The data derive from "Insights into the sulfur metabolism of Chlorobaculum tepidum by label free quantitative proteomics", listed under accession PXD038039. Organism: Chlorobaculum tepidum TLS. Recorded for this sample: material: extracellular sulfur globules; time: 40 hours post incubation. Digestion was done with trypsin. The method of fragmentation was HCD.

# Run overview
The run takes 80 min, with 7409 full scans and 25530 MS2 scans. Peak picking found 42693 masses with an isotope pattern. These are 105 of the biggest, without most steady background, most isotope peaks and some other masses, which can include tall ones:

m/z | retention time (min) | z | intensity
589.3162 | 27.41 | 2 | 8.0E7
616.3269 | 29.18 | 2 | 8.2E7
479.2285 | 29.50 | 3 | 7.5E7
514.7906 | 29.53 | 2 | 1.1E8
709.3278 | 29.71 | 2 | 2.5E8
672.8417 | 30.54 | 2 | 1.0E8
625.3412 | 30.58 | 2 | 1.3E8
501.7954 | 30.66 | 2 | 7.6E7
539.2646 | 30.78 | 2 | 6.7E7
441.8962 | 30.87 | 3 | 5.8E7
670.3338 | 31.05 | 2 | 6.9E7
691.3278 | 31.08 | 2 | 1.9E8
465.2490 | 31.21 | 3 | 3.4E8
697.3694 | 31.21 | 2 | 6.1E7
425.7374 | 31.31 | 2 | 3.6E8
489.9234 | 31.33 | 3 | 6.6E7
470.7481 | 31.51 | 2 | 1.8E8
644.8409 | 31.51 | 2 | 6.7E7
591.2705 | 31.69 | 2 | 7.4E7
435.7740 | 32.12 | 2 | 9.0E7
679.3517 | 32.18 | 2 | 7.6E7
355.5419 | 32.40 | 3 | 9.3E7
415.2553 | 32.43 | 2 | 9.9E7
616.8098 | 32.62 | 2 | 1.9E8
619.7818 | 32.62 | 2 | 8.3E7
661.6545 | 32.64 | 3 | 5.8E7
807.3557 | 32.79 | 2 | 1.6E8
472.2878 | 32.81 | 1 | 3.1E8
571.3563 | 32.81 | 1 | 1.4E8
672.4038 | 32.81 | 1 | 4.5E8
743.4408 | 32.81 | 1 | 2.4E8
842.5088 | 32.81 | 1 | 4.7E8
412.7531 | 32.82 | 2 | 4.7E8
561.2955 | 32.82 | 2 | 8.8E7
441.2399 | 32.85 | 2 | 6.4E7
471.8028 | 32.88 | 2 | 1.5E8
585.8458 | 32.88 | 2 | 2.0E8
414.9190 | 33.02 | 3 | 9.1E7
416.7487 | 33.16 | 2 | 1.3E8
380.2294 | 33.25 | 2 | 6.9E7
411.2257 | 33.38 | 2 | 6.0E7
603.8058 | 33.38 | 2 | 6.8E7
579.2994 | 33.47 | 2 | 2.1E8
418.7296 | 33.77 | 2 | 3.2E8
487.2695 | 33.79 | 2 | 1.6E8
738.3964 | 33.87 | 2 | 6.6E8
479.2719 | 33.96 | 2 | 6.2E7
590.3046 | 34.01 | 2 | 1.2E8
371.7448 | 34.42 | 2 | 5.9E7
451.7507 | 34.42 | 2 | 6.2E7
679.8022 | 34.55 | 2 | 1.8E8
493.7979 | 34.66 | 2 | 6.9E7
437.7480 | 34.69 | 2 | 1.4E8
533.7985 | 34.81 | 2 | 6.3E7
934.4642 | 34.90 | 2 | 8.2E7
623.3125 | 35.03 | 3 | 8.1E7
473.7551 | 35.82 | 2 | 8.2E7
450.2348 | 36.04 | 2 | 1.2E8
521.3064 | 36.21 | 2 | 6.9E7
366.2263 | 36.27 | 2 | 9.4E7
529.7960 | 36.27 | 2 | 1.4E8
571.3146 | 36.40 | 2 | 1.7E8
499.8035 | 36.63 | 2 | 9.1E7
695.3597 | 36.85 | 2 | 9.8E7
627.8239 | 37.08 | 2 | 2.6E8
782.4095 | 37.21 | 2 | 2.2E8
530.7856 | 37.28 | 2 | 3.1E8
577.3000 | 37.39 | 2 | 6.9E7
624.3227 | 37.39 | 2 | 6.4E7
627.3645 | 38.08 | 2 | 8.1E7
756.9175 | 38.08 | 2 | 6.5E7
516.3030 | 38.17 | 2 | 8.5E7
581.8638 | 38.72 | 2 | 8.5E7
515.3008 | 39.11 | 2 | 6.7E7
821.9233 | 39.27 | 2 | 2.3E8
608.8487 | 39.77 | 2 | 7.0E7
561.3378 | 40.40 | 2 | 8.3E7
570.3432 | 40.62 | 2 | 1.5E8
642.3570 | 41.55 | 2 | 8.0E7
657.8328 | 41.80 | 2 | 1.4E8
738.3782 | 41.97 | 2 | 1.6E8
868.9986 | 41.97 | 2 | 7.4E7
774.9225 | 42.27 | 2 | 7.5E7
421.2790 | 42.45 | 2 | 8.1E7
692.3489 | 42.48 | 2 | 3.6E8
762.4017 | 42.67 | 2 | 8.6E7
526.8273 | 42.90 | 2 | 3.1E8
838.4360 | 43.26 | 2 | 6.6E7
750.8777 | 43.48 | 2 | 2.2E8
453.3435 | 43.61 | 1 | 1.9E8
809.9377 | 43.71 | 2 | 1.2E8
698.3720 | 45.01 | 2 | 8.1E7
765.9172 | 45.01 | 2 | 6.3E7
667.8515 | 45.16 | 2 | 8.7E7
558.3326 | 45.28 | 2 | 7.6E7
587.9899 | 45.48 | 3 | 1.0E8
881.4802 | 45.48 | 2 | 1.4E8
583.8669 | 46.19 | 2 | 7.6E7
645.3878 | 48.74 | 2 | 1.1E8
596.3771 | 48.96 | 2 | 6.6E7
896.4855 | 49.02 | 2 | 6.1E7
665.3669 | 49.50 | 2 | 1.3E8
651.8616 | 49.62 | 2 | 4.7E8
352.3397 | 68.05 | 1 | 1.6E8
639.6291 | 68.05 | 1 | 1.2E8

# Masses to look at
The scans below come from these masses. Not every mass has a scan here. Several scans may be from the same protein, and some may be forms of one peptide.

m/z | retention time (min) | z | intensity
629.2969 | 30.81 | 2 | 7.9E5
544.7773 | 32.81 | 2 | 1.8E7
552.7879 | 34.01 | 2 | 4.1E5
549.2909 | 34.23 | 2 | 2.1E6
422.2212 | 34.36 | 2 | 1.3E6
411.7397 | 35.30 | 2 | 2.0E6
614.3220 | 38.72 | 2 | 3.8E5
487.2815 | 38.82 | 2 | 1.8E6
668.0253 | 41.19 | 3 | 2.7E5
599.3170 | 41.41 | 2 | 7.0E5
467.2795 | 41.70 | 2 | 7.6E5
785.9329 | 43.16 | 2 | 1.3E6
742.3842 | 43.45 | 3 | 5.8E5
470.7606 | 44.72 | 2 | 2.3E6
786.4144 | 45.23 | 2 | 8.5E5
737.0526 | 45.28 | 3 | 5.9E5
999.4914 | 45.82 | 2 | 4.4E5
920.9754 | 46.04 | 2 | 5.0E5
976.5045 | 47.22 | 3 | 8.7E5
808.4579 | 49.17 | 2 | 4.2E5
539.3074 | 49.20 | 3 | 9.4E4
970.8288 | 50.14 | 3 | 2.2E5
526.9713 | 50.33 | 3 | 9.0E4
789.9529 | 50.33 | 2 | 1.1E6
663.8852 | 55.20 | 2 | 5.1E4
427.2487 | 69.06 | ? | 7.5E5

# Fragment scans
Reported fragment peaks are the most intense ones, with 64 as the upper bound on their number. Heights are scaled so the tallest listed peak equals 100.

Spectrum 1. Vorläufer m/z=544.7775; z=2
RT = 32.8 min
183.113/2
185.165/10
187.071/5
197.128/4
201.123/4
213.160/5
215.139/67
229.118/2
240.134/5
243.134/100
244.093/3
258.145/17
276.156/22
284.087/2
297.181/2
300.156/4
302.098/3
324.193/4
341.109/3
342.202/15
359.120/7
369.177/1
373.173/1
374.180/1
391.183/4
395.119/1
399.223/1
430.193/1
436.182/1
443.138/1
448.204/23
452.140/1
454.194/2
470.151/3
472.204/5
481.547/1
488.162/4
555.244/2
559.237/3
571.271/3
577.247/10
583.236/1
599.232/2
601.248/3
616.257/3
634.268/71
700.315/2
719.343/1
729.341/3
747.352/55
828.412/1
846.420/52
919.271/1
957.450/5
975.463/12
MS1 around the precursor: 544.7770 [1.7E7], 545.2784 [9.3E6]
Match: LEVLGEGDEK
How sure: near certain
Peak identities:
b2: 243.134
y6: 634.268
a2: 215.139
y7: 747.352
y8: 846.420
y4: 448.204
y2: 276.156
y2-H2O: 258.145
b3: 342.202
y9: 975.463
y5: 577.247
int. VL-CO: 185.165
int. GEGD: 359.120
int. GE: 187.071
y9-H2O: 957.450
int. VL: 213.160
y3: 391.183
int. EV-CO: 201.123
b3-H2O: 324.193
int. LGE: 300.156
y7-H2O: 729.341
y6-H2O: 616.257
y5-H2O: 559.237
int. EGD: 302.098
int. GEG: 244.093
int. EGD-H2O: 284.087
int. EV: 229.118
int. EVLG: 399.223
y7²⁺: 374.180
y4-H2O: 430.193
y8-H2O: 828.412
y3-H2O: 373.173

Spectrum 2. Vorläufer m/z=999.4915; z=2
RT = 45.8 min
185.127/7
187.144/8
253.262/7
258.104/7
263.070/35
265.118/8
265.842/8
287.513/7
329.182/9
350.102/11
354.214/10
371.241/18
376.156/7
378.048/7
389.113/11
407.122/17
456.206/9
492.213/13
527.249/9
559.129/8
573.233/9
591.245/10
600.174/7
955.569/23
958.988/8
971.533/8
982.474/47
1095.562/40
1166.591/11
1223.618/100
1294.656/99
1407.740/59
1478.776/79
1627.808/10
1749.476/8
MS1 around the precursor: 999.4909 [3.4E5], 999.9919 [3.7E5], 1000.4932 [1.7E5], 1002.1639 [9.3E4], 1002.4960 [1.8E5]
Match: no reliable match

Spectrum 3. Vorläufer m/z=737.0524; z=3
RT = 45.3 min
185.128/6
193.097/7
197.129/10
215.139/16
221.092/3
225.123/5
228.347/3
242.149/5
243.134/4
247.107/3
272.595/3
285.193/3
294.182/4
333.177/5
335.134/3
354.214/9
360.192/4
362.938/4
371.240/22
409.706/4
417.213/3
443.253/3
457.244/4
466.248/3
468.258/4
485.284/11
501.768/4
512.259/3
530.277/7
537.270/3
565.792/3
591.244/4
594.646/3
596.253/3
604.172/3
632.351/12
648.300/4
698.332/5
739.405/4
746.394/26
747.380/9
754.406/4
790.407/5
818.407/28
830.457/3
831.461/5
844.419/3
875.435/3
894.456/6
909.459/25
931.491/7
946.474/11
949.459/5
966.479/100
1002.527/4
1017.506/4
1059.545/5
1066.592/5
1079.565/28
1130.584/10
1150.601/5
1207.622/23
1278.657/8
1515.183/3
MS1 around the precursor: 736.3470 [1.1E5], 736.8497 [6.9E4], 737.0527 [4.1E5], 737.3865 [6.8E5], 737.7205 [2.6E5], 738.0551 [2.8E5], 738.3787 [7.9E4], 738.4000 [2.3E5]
Match: VKM[+15.9949]DSGIALAGALGYNFNPVR
How sure: near certain
Peak identities:
y8: 966.479
b8: 818.407
y9: 1079.565
y6: 746.394
y7: 909.459
y11: 1207.622
y3: 371.240
y5: 632.351
y4: 485.284
b12: 1130.584
int. PV: 197.129
y3-NH3: 354.214
y12: 1278.657
int. GY-CO: 193.097
b11²⁺: 530.277
b9: 931.491
int. IA: 185.128
b12-CH4SO: 1066.592
b11: 1059.545
y10: 1150.601
int. GIA: 242.149
y8-NH3: 949.459
b8-CH4SO: 754.406
b9-H2O²⁺: 457.244
y4-NH3: 468.258
b8²⁺: 409.706
b10²⁺: 501.768
b10: 1002.527
int. GY: 221.092
int. GYN: 335.134
b12²⁺: 565.792
b9²⁺: 466.248

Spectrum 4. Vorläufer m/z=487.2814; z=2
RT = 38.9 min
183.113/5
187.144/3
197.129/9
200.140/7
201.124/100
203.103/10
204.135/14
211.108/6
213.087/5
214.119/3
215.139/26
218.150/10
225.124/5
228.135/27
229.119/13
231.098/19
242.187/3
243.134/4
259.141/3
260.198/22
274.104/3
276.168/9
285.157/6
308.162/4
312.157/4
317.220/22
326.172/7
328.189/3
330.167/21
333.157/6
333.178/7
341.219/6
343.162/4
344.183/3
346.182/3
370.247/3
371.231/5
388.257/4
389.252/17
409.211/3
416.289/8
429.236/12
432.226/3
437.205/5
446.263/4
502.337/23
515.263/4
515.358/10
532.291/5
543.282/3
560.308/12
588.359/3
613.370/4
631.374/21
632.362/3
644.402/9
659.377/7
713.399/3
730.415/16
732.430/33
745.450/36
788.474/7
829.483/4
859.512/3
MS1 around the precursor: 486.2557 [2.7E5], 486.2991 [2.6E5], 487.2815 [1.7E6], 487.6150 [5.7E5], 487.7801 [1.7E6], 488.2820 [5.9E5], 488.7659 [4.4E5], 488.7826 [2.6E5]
Match: DITEVVIGK
How sure: near certain
Peak identities:
a2: 201.124
y7: 745.450
y3: 317.220
b3: 330.167
y2: 204.135
b2: 229.119
int. TEVV: 429.236
y5: 515.358
y6: 644.402
y4: 416.289
b2-H2O: 211.108
b3-H2O: 312.157
int. EVV: 328.189
Another precursor seems to contribute: ELTELLTR, charge 2, m/z 487.78; its peaks: b2 243.134, y2 276.168, b3 344.183, y3 389.252, y4 502.337, y6 732.430

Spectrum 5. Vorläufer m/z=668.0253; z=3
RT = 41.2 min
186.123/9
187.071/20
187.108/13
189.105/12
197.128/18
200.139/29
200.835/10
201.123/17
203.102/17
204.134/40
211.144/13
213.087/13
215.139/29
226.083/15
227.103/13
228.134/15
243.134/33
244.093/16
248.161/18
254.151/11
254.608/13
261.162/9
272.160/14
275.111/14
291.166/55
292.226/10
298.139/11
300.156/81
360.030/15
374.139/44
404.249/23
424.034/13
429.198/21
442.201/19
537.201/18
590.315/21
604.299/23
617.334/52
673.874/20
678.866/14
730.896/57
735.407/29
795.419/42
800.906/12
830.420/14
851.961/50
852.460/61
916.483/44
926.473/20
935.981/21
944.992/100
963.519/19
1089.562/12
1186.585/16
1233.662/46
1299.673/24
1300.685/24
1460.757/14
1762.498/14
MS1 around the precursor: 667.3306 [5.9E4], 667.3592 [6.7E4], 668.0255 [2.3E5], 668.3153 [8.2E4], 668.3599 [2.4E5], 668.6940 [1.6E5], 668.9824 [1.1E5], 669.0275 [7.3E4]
Match: IGELENIGGRPYLGELSGK
How sure: near certain
Peak identities:
y18²⁺: 944.992
b3: 300.156
y16²⁺ isotope: 852.460
y14²⁺: 730.896
y3: 291.166
y12²⁺: 617.334
y16²⁺: 851.961
y12: 1233.662
y17²⁺: 916.483
y15²⁺: 795.419
y2: 204.134
int. EL: 243.134
int. EL-CO: 215.139
int. NI-CO: 200.139
b12 isotope: 1300.685
b12: 1299.673
y4: 404.249
y6: 590.315
y18-H2O²⁺: 935.981
int. GELE: 429.198
int. GE: 187.071
y13²⁺: 673.874
y9: 963.519
int. LS: 201.123
int. EN: 244.093
int. NI: 228.134
int. EN-H2O: 226.083
a3: 272.160
y2-NH3: 187.108
y2-H2O: 186.123

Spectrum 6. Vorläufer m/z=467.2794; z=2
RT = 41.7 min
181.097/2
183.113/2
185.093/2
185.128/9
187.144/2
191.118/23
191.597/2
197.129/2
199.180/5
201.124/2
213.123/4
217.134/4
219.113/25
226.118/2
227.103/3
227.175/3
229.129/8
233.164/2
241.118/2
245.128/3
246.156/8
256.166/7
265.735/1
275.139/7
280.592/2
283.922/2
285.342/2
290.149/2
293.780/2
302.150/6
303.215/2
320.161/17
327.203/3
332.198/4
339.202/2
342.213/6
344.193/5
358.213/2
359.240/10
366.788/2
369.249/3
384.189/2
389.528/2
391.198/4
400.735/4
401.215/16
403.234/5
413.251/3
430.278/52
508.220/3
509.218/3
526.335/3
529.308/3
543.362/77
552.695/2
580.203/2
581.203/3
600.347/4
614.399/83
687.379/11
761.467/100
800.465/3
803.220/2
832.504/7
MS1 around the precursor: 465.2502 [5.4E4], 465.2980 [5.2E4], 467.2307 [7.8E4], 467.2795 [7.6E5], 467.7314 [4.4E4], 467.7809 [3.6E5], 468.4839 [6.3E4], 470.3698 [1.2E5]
Match: TAFALALAR
How sure: near certain
Peak identities:
y7: 761.467
y6: 614.399
y5: 543.362
y4: 430.278
int. AF: 219.113
int. AF-CO: 191.118
b3: 320.161
y3: 359.240
int. AL: 185.128
y2: 246.156
y2-NH3: 229.129
y8: 832.504
int. ALA: 256.166
y3-NH3: 342.213
b3-H2O: 302.150
int. AFAL: 403.234
int. FAL: 332.198
b4: 391.198
y4-NH3: 413.251
y5-NH3: 526.335
int. ALAL: 369.249
int. AFA: 290.149

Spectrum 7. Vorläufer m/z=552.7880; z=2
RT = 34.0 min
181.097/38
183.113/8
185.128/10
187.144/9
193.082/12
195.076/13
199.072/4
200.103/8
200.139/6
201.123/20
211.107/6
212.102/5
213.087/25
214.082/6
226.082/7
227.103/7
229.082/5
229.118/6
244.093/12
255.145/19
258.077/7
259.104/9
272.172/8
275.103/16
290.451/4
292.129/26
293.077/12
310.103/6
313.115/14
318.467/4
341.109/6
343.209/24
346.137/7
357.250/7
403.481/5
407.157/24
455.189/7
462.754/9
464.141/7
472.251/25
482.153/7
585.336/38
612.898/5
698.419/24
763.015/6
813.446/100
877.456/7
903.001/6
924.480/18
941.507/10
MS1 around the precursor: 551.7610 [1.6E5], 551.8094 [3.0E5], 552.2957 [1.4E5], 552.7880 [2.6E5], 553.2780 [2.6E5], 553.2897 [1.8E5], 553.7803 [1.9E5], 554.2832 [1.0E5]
Match: YQDIIEAPR
How sure: near certain
Peak identities:
y7: 813.446
y5: 585.336
b2: 292.129
y4: 472.251
y3: 343.209
b3: 407.157
y6: 698.419
int. DI-CO: 201.123
y2-NH3: 255.145
y8-NH3: 924.480
b2-NH3: 275.103
int. QD: 244.093
y8: 941.507
y2: 272.172
int. DI: 229.118

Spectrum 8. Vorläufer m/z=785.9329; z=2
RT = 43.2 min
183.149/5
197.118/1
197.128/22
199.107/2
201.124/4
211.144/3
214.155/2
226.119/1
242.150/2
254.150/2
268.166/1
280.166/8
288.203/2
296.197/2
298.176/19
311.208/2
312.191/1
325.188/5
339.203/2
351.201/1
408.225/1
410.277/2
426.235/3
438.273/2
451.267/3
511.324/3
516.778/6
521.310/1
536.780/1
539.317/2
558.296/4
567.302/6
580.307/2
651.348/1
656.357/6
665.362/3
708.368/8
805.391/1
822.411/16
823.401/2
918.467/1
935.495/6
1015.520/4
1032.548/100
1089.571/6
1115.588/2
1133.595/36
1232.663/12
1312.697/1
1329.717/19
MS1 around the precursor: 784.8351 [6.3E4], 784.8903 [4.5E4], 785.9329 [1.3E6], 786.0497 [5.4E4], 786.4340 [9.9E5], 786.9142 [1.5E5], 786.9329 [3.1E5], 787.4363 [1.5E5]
Match: AGLPVTPINGAEYLR
How sure: near certain
Peak identities:
y9: 1032.548
y10: 1133.595
int. PV: 197.128
y12: 1329.717
int. PVT: 298.176
y7: 822.411
y11: 1232.663
int. PVT-H2O: 280.166
y6: 708.368
y9²⁺: 516.778
y8: 935.495
y10²⁺: 567.302
y12-H2O²⁺: 656.357
int. PIN: 325.188
int. LP-CO: 183.149
int. VT: 201.124
y9-NH3: 1015.520
y10-H2O²⁺: 558.296
y12²⁺: 665.362
int. TPIN: 426.235
y3: 451.267
a6: 511.324
int. LP: 211.144
b4: 339.203
a5: 410.277
b3: 242.150
a4: 311.208
b6: 539.317
int. TP: 199.107
b5: 438.273
y4: 580.307
y10-H2O: 1115.588
y2: 288.203
a3: 214.155
y8-NH3: 918.467
b6-H2O: 521.310
int. GLP: 268.166
y5: 651.348
int. TPI: 312.191
y12-NH3: 1312.697
y7-NH3: 805.391

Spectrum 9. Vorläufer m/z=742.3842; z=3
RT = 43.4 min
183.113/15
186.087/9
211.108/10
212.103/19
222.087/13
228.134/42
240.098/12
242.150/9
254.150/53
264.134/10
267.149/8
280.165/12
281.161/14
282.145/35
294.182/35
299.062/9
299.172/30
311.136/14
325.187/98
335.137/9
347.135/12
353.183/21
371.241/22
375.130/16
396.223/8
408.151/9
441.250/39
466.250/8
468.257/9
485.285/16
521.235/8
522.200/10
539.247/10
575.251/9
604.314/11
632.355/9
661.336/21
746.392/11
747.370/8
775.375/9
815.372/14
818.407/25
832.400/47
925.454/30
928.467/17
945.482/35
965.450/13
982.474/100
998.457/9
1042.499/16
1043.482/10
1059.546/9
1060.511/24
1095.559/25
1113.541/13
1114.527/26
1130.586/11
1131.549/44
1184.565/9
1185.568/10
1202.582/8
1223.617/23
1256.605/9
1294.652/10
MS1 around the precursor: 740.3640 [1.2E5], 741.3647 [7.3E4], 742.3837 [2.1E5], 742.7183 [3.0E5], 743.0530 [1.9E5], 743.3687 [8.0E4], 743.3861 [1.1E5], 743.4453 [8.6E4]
Match: none found

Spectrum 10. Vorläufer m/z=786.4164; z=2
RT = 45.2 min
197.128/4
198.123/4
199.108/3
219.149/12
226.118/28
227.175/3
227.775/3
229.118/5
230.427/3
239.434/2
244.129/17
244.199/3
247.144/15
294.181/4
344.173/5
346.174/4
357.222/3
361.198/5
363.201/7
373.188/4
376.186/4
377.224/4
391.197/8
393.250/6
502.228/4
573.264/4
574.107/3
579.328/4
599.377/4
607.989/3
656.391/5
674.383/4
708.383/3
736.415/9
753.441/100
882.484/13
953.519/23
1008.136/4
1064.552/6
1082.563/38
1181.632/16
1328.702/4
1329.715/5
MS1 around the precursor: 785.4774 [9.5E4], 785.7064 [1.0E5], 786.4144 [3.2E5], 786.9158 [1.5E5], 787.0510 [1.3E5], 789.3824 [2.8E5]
Match: GSVFVEAEPPVVWR
How sure: near certain
Peak identities:
y6: 753.441
y9: 1082.563
b3-H2O: 226.118
y8: 953.519
b3: 244.129
y10: 1181.632
int. VF: 247.144
y7: 882.484
int. VF-CO: 219.149
y6-NH3: 736.415
b4: 391.197
a4: 363.201
y9-H2O: 1064.552
int. PPVV: 393.250
y5: 656.391
y2: 361.198
y2-NH3: 344.173
int. VE: 229.118
y11 isotope: 1329.715
int. PPVVW: 579.328
b4-H2O: 373.188
int. PPV: 294.181
int. FVE: 376.186
int. PV: 197.128
y11: 1328.702

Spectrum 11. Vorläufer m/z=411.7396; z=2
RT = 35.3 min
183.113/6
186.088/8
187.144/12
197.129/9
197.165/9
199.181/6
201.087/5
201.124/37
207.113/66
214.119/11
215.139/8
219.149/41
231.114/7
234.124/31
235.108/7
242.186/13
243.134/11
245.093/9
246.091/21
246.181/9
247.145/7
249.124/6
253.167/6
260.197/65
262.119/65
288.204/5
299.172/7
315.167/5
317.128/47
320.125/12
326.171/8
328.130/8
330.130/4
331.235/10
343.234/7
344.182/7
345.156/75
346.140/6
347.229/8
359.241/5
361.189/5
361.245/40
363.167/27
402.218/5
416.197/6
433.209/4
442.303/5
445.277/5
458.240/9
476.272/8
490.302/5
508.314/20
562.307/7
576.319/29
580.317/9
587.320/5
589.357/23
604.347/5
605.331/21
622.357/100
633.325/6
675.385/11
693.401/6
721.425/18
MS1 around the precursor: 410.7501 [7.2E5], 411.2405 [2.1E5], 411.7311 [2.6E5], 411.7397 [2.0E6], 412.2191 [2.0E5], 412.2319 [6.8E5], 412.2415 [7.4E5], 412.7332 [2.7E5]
Match: TVNFTLK
How sure: near certain
Peak identities:
y5: 622.357
int. NFT-H2O: 345.156
y2: 260.197
y3: 361.245
b2: 201.124
int. NFT: 363.167
y5-NH3: 605.331
y4: 508.314
y6: 721.425
y2-H2O: 242.186
y3-H2O: 343.234
b2-H2O: 183.113
int. VNF: 361.189
y4-H2O: 490.302
y5-H2O: 604.347
b3: 315.167

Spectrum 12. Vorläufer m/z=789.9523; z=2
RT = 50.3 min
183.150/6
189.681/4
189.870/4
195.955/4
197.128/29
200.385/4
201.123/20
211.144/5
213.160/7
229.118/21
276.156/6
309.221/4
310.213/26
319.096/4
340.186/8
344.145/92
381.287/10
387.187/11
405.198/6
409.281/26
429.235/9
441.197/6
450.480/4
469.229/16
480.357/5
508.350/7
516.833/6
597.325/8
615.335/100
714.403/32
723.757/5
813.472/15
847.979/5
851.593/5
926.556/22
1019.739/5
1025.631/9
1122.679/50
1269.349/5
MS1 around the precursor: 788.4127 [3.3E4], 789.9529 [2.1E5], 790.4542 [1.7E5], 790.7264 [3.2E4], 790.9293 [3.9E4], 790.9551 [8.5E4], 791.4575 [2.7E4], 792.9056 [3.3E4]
Match: IDDLPVLVVPLEEK
How sure: near certain
Peak identities:
y5: 615.335
b3: 344.145
y10: 1122.679
y6: 714.403
int. PV: 197.128
int. LPV: 310.213
int. PVLV: 409.281
y8: 926.556
b2: 229.118
a2: 201.123
int. PLEE: 469.229
y7: 813.472
y3-H2O: 387.187
y9: 1025.631
y5-H2O: 597.325
int. PLE: 340.186
int. PVLVV: 508.350
int. VL: 213.160
y3: 405.198
int. DDLP: 441.197
y2: 276.156
int. LP-CO: 183.150
int. LP: 211.144

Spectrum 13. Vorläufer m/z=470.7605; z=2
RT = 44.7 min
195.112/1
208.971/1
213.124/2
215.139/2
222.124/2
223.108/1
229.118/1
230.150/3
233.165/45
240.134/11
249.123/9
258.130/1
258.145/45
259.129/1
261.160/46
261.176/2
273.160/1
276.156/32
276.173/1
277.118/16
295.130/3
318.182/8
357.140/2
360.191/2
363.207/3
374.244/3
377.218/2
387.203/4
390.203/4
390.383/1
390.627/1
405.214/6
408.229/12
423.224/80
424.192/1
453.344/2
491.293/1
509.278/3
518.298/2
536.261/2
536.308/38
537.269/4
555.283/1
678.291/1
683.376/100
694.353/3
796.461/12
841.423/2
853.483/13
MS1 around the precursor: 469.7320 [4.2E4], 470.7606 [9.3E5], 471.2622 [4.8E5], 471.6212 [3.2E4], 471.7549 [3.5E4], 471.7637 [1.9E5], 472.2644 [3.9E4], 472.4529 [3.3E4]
Match: SGIFIFEK
How sure: near certain
Peak identities:
y5: 683.376
y3: 423.224
int. IF: 261.160
int. IF-CO: 233.165
b3: 258.145
y4: 536.308
y2: 276.156
int. FE: 277.118
y7: 853.483
int. FIF: 408.229
y6: 796.461
b3-H2O: 240.134
int. FE-CO: 249.123
int. GIF: 318.182
b4: 405.214
b4-H2O: 387.203
int. FIFE: 537.269
int. IFE: 390.203
int. IFI: 374.244
a3: 230.150
a4: 377.218
b5: 518.298
y2-NH3: 259.129

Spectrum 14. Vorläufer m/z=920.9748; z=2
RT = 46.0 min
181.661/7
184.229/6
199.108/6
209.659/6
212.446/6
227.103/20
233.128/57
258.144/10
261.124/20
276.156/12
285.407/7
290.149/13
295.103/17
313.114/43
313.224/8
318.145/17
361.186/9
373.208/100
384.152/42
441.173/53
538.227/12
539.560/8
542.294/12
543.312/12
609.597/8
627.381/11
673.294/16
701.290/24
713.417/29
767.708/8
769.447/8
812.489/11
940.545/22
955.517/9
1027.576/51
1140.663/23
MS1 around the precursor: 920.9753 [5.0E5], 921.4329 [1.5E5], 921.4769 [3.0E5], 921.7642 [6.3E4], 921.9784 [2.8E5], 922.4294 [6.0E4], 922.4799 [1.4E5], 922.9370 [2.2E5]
Match: [-17.0265]-QSNAGPYISGAVGLGLPEK
How sure: near certain
Peak identities:
y3: 373.208
int. PY-CO: 233.128
b5: 441.173
y11: 1027.576
b3: 313.114
b4: 384.152
y7: 713.417
b7: 701.290
y12: 1140.663
y10: 940.545
int. PE: 227.103
int. PY: 261.124
b3-H2O: 295.103
int. GPY: 318.145
a7: 673.294
y5: 543.312
b6: 538.227
y2: 276.156
y8: 812.489
y2-H2O: 258.144
int. PE-CO: 199.108

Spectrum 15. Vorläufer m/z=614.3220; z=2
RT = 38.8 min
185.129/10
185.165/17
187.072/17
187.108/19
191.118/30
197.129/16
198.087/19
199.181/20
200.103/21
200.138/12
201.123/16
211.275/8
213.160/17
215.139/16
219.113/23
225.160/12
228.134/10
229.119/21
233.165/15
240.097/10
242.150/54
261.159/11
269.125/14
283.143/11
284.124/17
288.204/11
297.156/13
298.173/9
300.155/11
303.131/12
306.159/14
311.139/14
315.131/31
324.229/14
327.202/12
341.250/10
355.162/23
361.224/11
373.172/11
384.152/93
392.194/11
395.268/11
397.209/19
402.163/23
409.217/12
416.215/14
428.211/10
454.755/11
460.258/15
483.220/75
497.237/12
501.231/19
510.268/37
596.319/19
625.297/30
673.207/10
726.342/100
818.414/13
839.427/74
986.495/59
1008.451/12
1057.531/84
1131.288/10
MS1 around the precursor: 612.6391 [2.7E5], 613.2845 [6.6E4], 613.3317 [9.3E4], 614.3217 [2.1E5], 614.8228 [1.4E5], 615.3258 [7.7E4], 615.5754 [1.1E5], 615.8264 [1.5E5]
Match: AVAFITDTAYR
How sure: near certain
Peak identities:
y6: 726.342
y9: 1057.531
y7: 839.427
y8: 986.495
b3: 242.150
y4: 510.268
y5: 625.297
y6-NH3²⁺: 355.162
y3: 409.217
y3-NH3: 392.194

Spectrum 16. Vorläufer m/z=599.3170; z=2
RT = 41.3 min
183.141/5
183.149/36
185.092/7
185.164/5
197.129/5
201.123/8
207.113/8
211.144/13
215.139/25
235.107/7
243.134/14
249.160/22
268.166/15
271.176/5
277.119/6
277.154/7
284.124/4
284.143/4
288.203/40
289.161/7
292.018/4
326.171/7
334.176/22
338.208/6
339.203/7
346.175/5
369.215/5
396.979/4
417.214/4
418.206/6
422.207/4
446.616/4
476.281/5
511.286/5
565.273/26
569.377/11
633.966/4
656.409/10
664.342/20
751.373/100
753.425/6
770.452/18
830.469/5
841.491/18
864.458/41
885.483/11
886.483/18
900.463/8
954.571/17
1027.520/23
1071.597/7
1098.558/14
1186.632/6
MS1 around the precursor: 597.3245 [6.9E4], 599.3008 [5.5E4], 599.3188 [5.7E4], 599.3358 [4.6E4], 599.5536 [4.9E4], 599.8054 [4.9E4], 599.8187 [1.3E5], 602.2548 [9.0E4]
Match: VAYISVFEGGR
How sure: near certain
Peak identities:
y7: 751.373
y8: 864.458
y5: 565.273
y9: 1027.520
b3: 334.176
y6: 664.342
y10: 1098.558
y3: 289.161
y4: 418.206
Another precursor seems to contribute: EILANSPLAIR, charge 2, m/z 598.85; its peaks: b2 243.134, y2 288.203, y5 569.377, y6 656.409, y7 770.452, y8 841.491, y9 954.571

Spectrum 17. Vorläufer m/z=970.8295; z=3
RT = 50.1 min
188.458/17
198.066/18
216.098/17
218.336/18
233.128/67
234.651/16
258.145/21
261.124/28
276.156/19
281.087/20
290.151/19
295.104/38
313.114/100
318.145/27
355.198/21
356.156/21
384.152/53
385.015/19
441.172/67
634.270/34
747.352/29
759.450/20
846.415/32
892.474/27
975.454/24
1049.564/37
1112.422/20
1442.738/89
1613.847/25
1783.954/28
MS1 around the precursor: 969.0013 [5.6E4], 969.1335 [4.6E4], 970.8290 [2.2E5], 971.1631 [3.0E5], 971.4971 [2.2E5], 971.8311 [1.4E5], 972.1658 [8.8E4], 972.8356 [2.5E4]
Against scan 14, the neutral mass is about 1069.53 Da heavier. Recurring here: that scan's b3, b4, b5 and y2. Moved by the same mass: that scan's y3 to 1442.738 (y13 here).
Match: [-17.0265]-QSNAGPYISGAVGLGLPEKLEVLGEGDEK
How sure: very likely
Peak identities:
b3: 313.114
y13: 1442.738
b5: 441.172
int. PY-CO: 233.128
b4: 384.152
b3-H2O: 295.104
y6: 634.270
y8: 846.415
y7: 747.352
int. PY: 261.124
int. GPY: 318.145
y9: 975.454
a4: 356.156
int. PEK: 355.198
y2-H2O: 258.145
y2: 276.156
int. SGA: 216.098

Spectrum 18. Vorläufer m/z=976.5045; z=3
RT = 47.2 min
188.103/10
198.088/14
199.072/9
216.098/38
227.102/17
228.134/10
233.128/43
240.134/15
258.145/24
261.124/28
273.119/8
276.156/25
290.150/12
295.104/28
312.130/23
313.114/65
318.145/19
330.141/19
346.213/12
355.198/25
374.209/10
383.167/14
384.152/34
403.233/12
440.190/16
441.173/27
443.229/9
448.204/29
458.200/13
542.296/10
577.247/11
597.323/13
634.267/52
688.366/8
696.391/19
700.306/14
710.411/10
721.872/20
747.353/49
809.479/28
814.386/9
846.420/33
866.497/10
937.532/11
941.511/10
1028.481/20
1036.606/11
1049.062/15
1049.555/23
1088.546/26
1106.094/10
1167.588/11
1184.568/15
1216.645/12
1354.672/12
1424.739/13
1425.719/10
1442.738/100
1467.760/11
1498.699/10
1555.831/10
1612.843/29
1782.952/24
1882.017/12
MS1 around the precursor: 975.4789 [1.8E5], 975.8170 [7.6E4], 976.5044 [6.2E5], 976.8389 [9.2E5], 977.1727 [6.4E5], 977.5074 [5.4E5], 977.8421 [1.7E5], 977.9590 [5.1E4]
Against scan 17, the neutral mass is about 17.02 Da heavier. The peaks in common include that scan's y2, y6, y7, y8 and y13. Shifted by that mass: scan 17's b3 to 330.141, b5 to 458.200.
Match: QSNAGPYISGAVGLGLPEKLEVLGEGDEK
How sure: near certain
Peak identities:
y13: 1442.738
b3-NH3: 313.114
y6: 634.267
y7: 747.353
int. PY-CO: 233.128
b2: 216.098
b4-NH3: 384.152
y8: 846.420
y15: 1612.843
y4: 448.204
int. PY: 261.124
b5-NH3: 441.173
y10: 1088.546
int. PEK: 355.198
y2: 276.156
y17: 1782.952
y2-H2O: 258.145
b3-H2O: 312.130
y21²⁺ isotope: 1049.555
y13²⁺: 721.872
b11-H2O: 1028.481
int. GPY: 318.145
b3: 330.141
int. PEKLEV: 696.391
int. PE: 227.102
b5-H2O: 440.190
b13-H2O: 1184.568
y21²⁺: 1049.062
b2-H2O: 198.088
b4-H2O: 383.167
b7-H2O: 700.306
b5: 458.200
y13-H2O: 1424.739
int. PEKLE: 597.323
y11: 1216.645
b15-H2O: 1354.672
y18: 1882.017
b16-H2O: 1467.760
y5: 577.247
y14: 1555.831
y18²⁺: 941.511
a2: 188.103
int. PYI: 374.209
int. GAV: 228.134
y13-NH3: 1425.719
b2-NH3: 199.072
int. SNA: 273.119

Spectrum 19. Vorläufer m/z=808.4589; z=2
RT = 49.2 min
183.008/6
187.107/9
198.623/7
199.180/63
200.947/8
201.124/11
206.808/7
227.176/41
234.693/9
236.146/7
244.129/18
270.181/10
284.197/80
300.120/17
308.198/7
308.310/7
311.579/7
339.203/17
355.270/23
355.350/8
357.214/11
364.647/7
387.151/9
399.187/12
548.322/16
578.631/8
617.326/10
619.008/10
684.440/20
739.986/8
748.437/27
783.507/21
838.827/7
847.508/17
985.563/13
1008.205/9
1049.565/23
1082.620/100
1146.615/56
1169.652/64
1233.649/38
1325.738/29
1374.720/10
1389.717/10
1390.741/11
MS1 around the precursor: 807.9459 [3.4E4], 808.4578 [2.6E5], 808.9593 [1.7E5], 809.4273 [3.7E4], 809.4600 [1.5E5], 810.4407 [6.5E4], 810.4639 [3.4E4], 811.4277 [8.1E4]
Match: ILGVSPSDVSILM[+15.9949]IR
How sure: near certain
Peak identities:
y10-CH4SO: 1082.620
b3: 284.197
y11-CH4SO: 1169.652
a2: 199.180
y10: 1146.615
b2: 227.176
y11: 1233.649
y13-CH4SO: 1325.738
y6: 748.437
y9: 1049.565
y7-CH4SO: 783.507
y6-CH4SO: 684.440
int. GVS: 244.129
int. PSD: 300.120
y7: 847.508
y4: 548.322
y9-CH4SO: 985.563
int. PSDV: 399.187
int. LGVS: 357.214
int. SI: 201.124
y11²⁺: 617.326
int. LGV: 270.181
int. VS: 187.107
int. SPSD: 387.151

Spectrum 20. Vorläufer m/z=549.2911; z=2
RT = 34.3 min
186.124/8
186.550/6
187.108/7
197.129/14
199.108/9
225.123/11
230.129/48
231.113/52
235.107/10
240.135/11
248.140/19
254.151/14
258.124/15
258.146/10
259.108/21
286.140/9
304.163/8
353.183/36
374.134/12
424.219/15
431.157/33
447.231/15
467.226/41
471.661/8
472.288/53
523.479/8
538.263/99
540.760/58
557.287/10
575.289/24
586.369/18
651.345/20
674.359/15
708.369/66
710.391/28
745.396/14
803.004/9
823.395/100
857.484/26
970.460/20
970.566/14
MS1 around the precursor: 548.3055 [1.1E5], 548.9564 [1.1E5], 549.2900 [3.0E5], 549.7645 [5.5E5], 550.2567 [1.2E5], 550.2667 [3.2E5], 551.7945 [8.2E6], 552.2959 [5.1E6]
Match: [-17.0265]-QLQAVQNASR
How sure: near certain
Peak identities:
b3: 353.183
y5: 575.289
b6: 651.345
b4: 424.219
y6: 674.359
y4: 447.231
y7: 745.396
a2: 197.129
b2: 225.123

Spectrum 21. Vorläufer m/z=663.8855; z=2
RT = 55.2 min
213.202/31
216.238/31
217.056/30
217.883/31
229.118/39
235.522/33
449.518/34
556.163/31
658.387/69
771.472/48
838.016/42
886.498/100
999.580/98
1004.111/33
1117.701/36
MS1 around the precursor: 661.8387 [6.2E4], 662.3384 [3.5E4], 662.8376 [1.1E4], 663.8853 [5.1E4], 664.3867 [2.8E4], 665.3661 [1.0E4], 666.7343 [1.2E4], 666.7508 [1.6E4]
Match: LDVLDLAEIVAR
How sure: very likely
Peak identities:
y8: 886.498
y9: 999.580
y6: 658.387
y7: 771.472
b2: 229.118

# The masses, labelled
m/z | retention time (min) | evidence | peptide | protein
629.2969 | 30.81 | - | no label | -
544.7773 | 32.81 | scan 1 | LEVLGEGDEK | Hemagglutinin-related protein (Q8KGA0)
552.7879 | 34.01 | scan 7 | YQDIIEAPR | Iron-sulfur cluster-binding protein (Q8KAL0)
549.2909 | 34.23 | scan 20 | [-17.0265]-QLQAVQNASR | proA
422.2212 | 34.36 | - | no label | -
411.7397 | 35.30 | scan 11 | TVNFTLK | Coenzyme Q-binding protein COQ10 START domain-containing protein (Q8KEZ5)
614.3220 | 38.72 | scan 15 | AVAFITDTAYR | pgl
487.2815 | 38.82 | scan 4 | DITEVVIGK | dnaB
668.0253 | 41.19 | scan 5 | IGELENIGGRPYLGELSGK | dnaB
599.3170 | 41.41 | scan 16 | VAYISVFEGGR | 3-deoxy-D-manno-octulosonate 8-phosphate phosphatase (Q8KG81)
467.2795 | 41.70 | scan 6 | TAFALALAR | dnaB
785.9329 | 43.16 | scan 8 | AGLPVTPINGAEYLR | 3-deoxy-D-manno-octulosonate 8-phosphate phosphatase (Q8KG81)
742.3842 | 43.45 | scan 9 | no label | -
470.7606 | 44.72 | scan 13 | SGIFIFEK | Coenzyme Q-binding protein COQ10 START domain-containing protein (Q8KEZ5)
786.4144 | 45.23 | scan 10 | GSVFVEAEPPVVWR | Coenzyme Q-binding protein COQ10 START domain-containing protein (Q8KEZ5)
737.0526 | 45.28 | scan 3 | VKM[+15.9949]DSGIALAGALGYNFNPVR | Hemagglutinin-related protein (Q8KGA0)
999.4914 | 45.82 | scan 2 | no label | -
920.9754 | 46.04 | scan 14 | [-17.0265]-QSNAGPYISGAVGLGLPEK | Hemagglutinin-related protein (Q8KGA0)
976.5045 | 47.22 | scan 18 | QSNAGPYISGAVGLGLPEKLEVLGEGDEK | Hemagglutinin-related protein (Q8KGA0)
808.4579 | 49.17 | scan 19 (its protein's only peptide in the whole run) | ILGVSPSDVSILM[+15.9949]IR | mnmG (rests on one peptide)
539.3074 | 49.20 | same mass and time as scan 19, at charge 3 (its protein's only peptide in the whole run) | ILGVSPSDVSILM[+15.9949]IR | mnmG (rests on one peptide)
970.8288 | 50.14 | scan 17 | [-17.0265]-QSNAGPYISGAVGLGLPEKLEVLGEGDEK | Hemagglutinin-related protein (Q8KGA0)
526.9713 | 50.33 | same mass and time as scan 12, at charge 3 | IDDLPVLVVPLEEK | proA
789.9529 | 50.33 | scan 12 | IDDLPVLVVPLEEK | proA
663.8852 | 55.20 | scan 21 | LDVLDLAEIVAR | Iron-sulfur cluster-binding protein (Q8KAL0)
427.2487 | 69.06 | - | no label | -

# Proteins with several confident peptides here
- Scans 1, 3, 14, 17 and 18: 4 peptides of Hemagglutinin-related protein (CT0068, Q8KGA0). These scans cover residues 40-89 of its 209 residues.
- Scans 4, 5 and 6: 3 peptides of Replicative DNA helicase (dnaB, Q8KFW5). These scans cover residues 93-111, 233-241 and 432-440 of its 511 residues.
- Scans 7 and 21: 2 peptides of Iron-sulfur cluster-binding protein (CT2146, Q8KAL0). These scans cover residues 558-566 and 646-657 of its 662 residues.
- Scans 8 and 16: 2 peptides of 3-deoxy-D-manno-octulosonate 8-phosphate phosphatase (CT0087, Q8KG81). These scans cover residues 137-151 and 154-164 of its 190 residues.
- Scans 10, 11 and 13: 3 peptides of Coenzyme Q-binding protein COQ10 START domain-containing protein (CT0537, Q8KEZ5). These scans cover residues 114-127 and 163-177 of its 259 residues.
- Scans 12 and 20: 2 peptides of Gamma-glutamyl phosphate reductase (proA, Q8KCE9). These scans cover residues 10-19 and 267-280 of its 420 residues.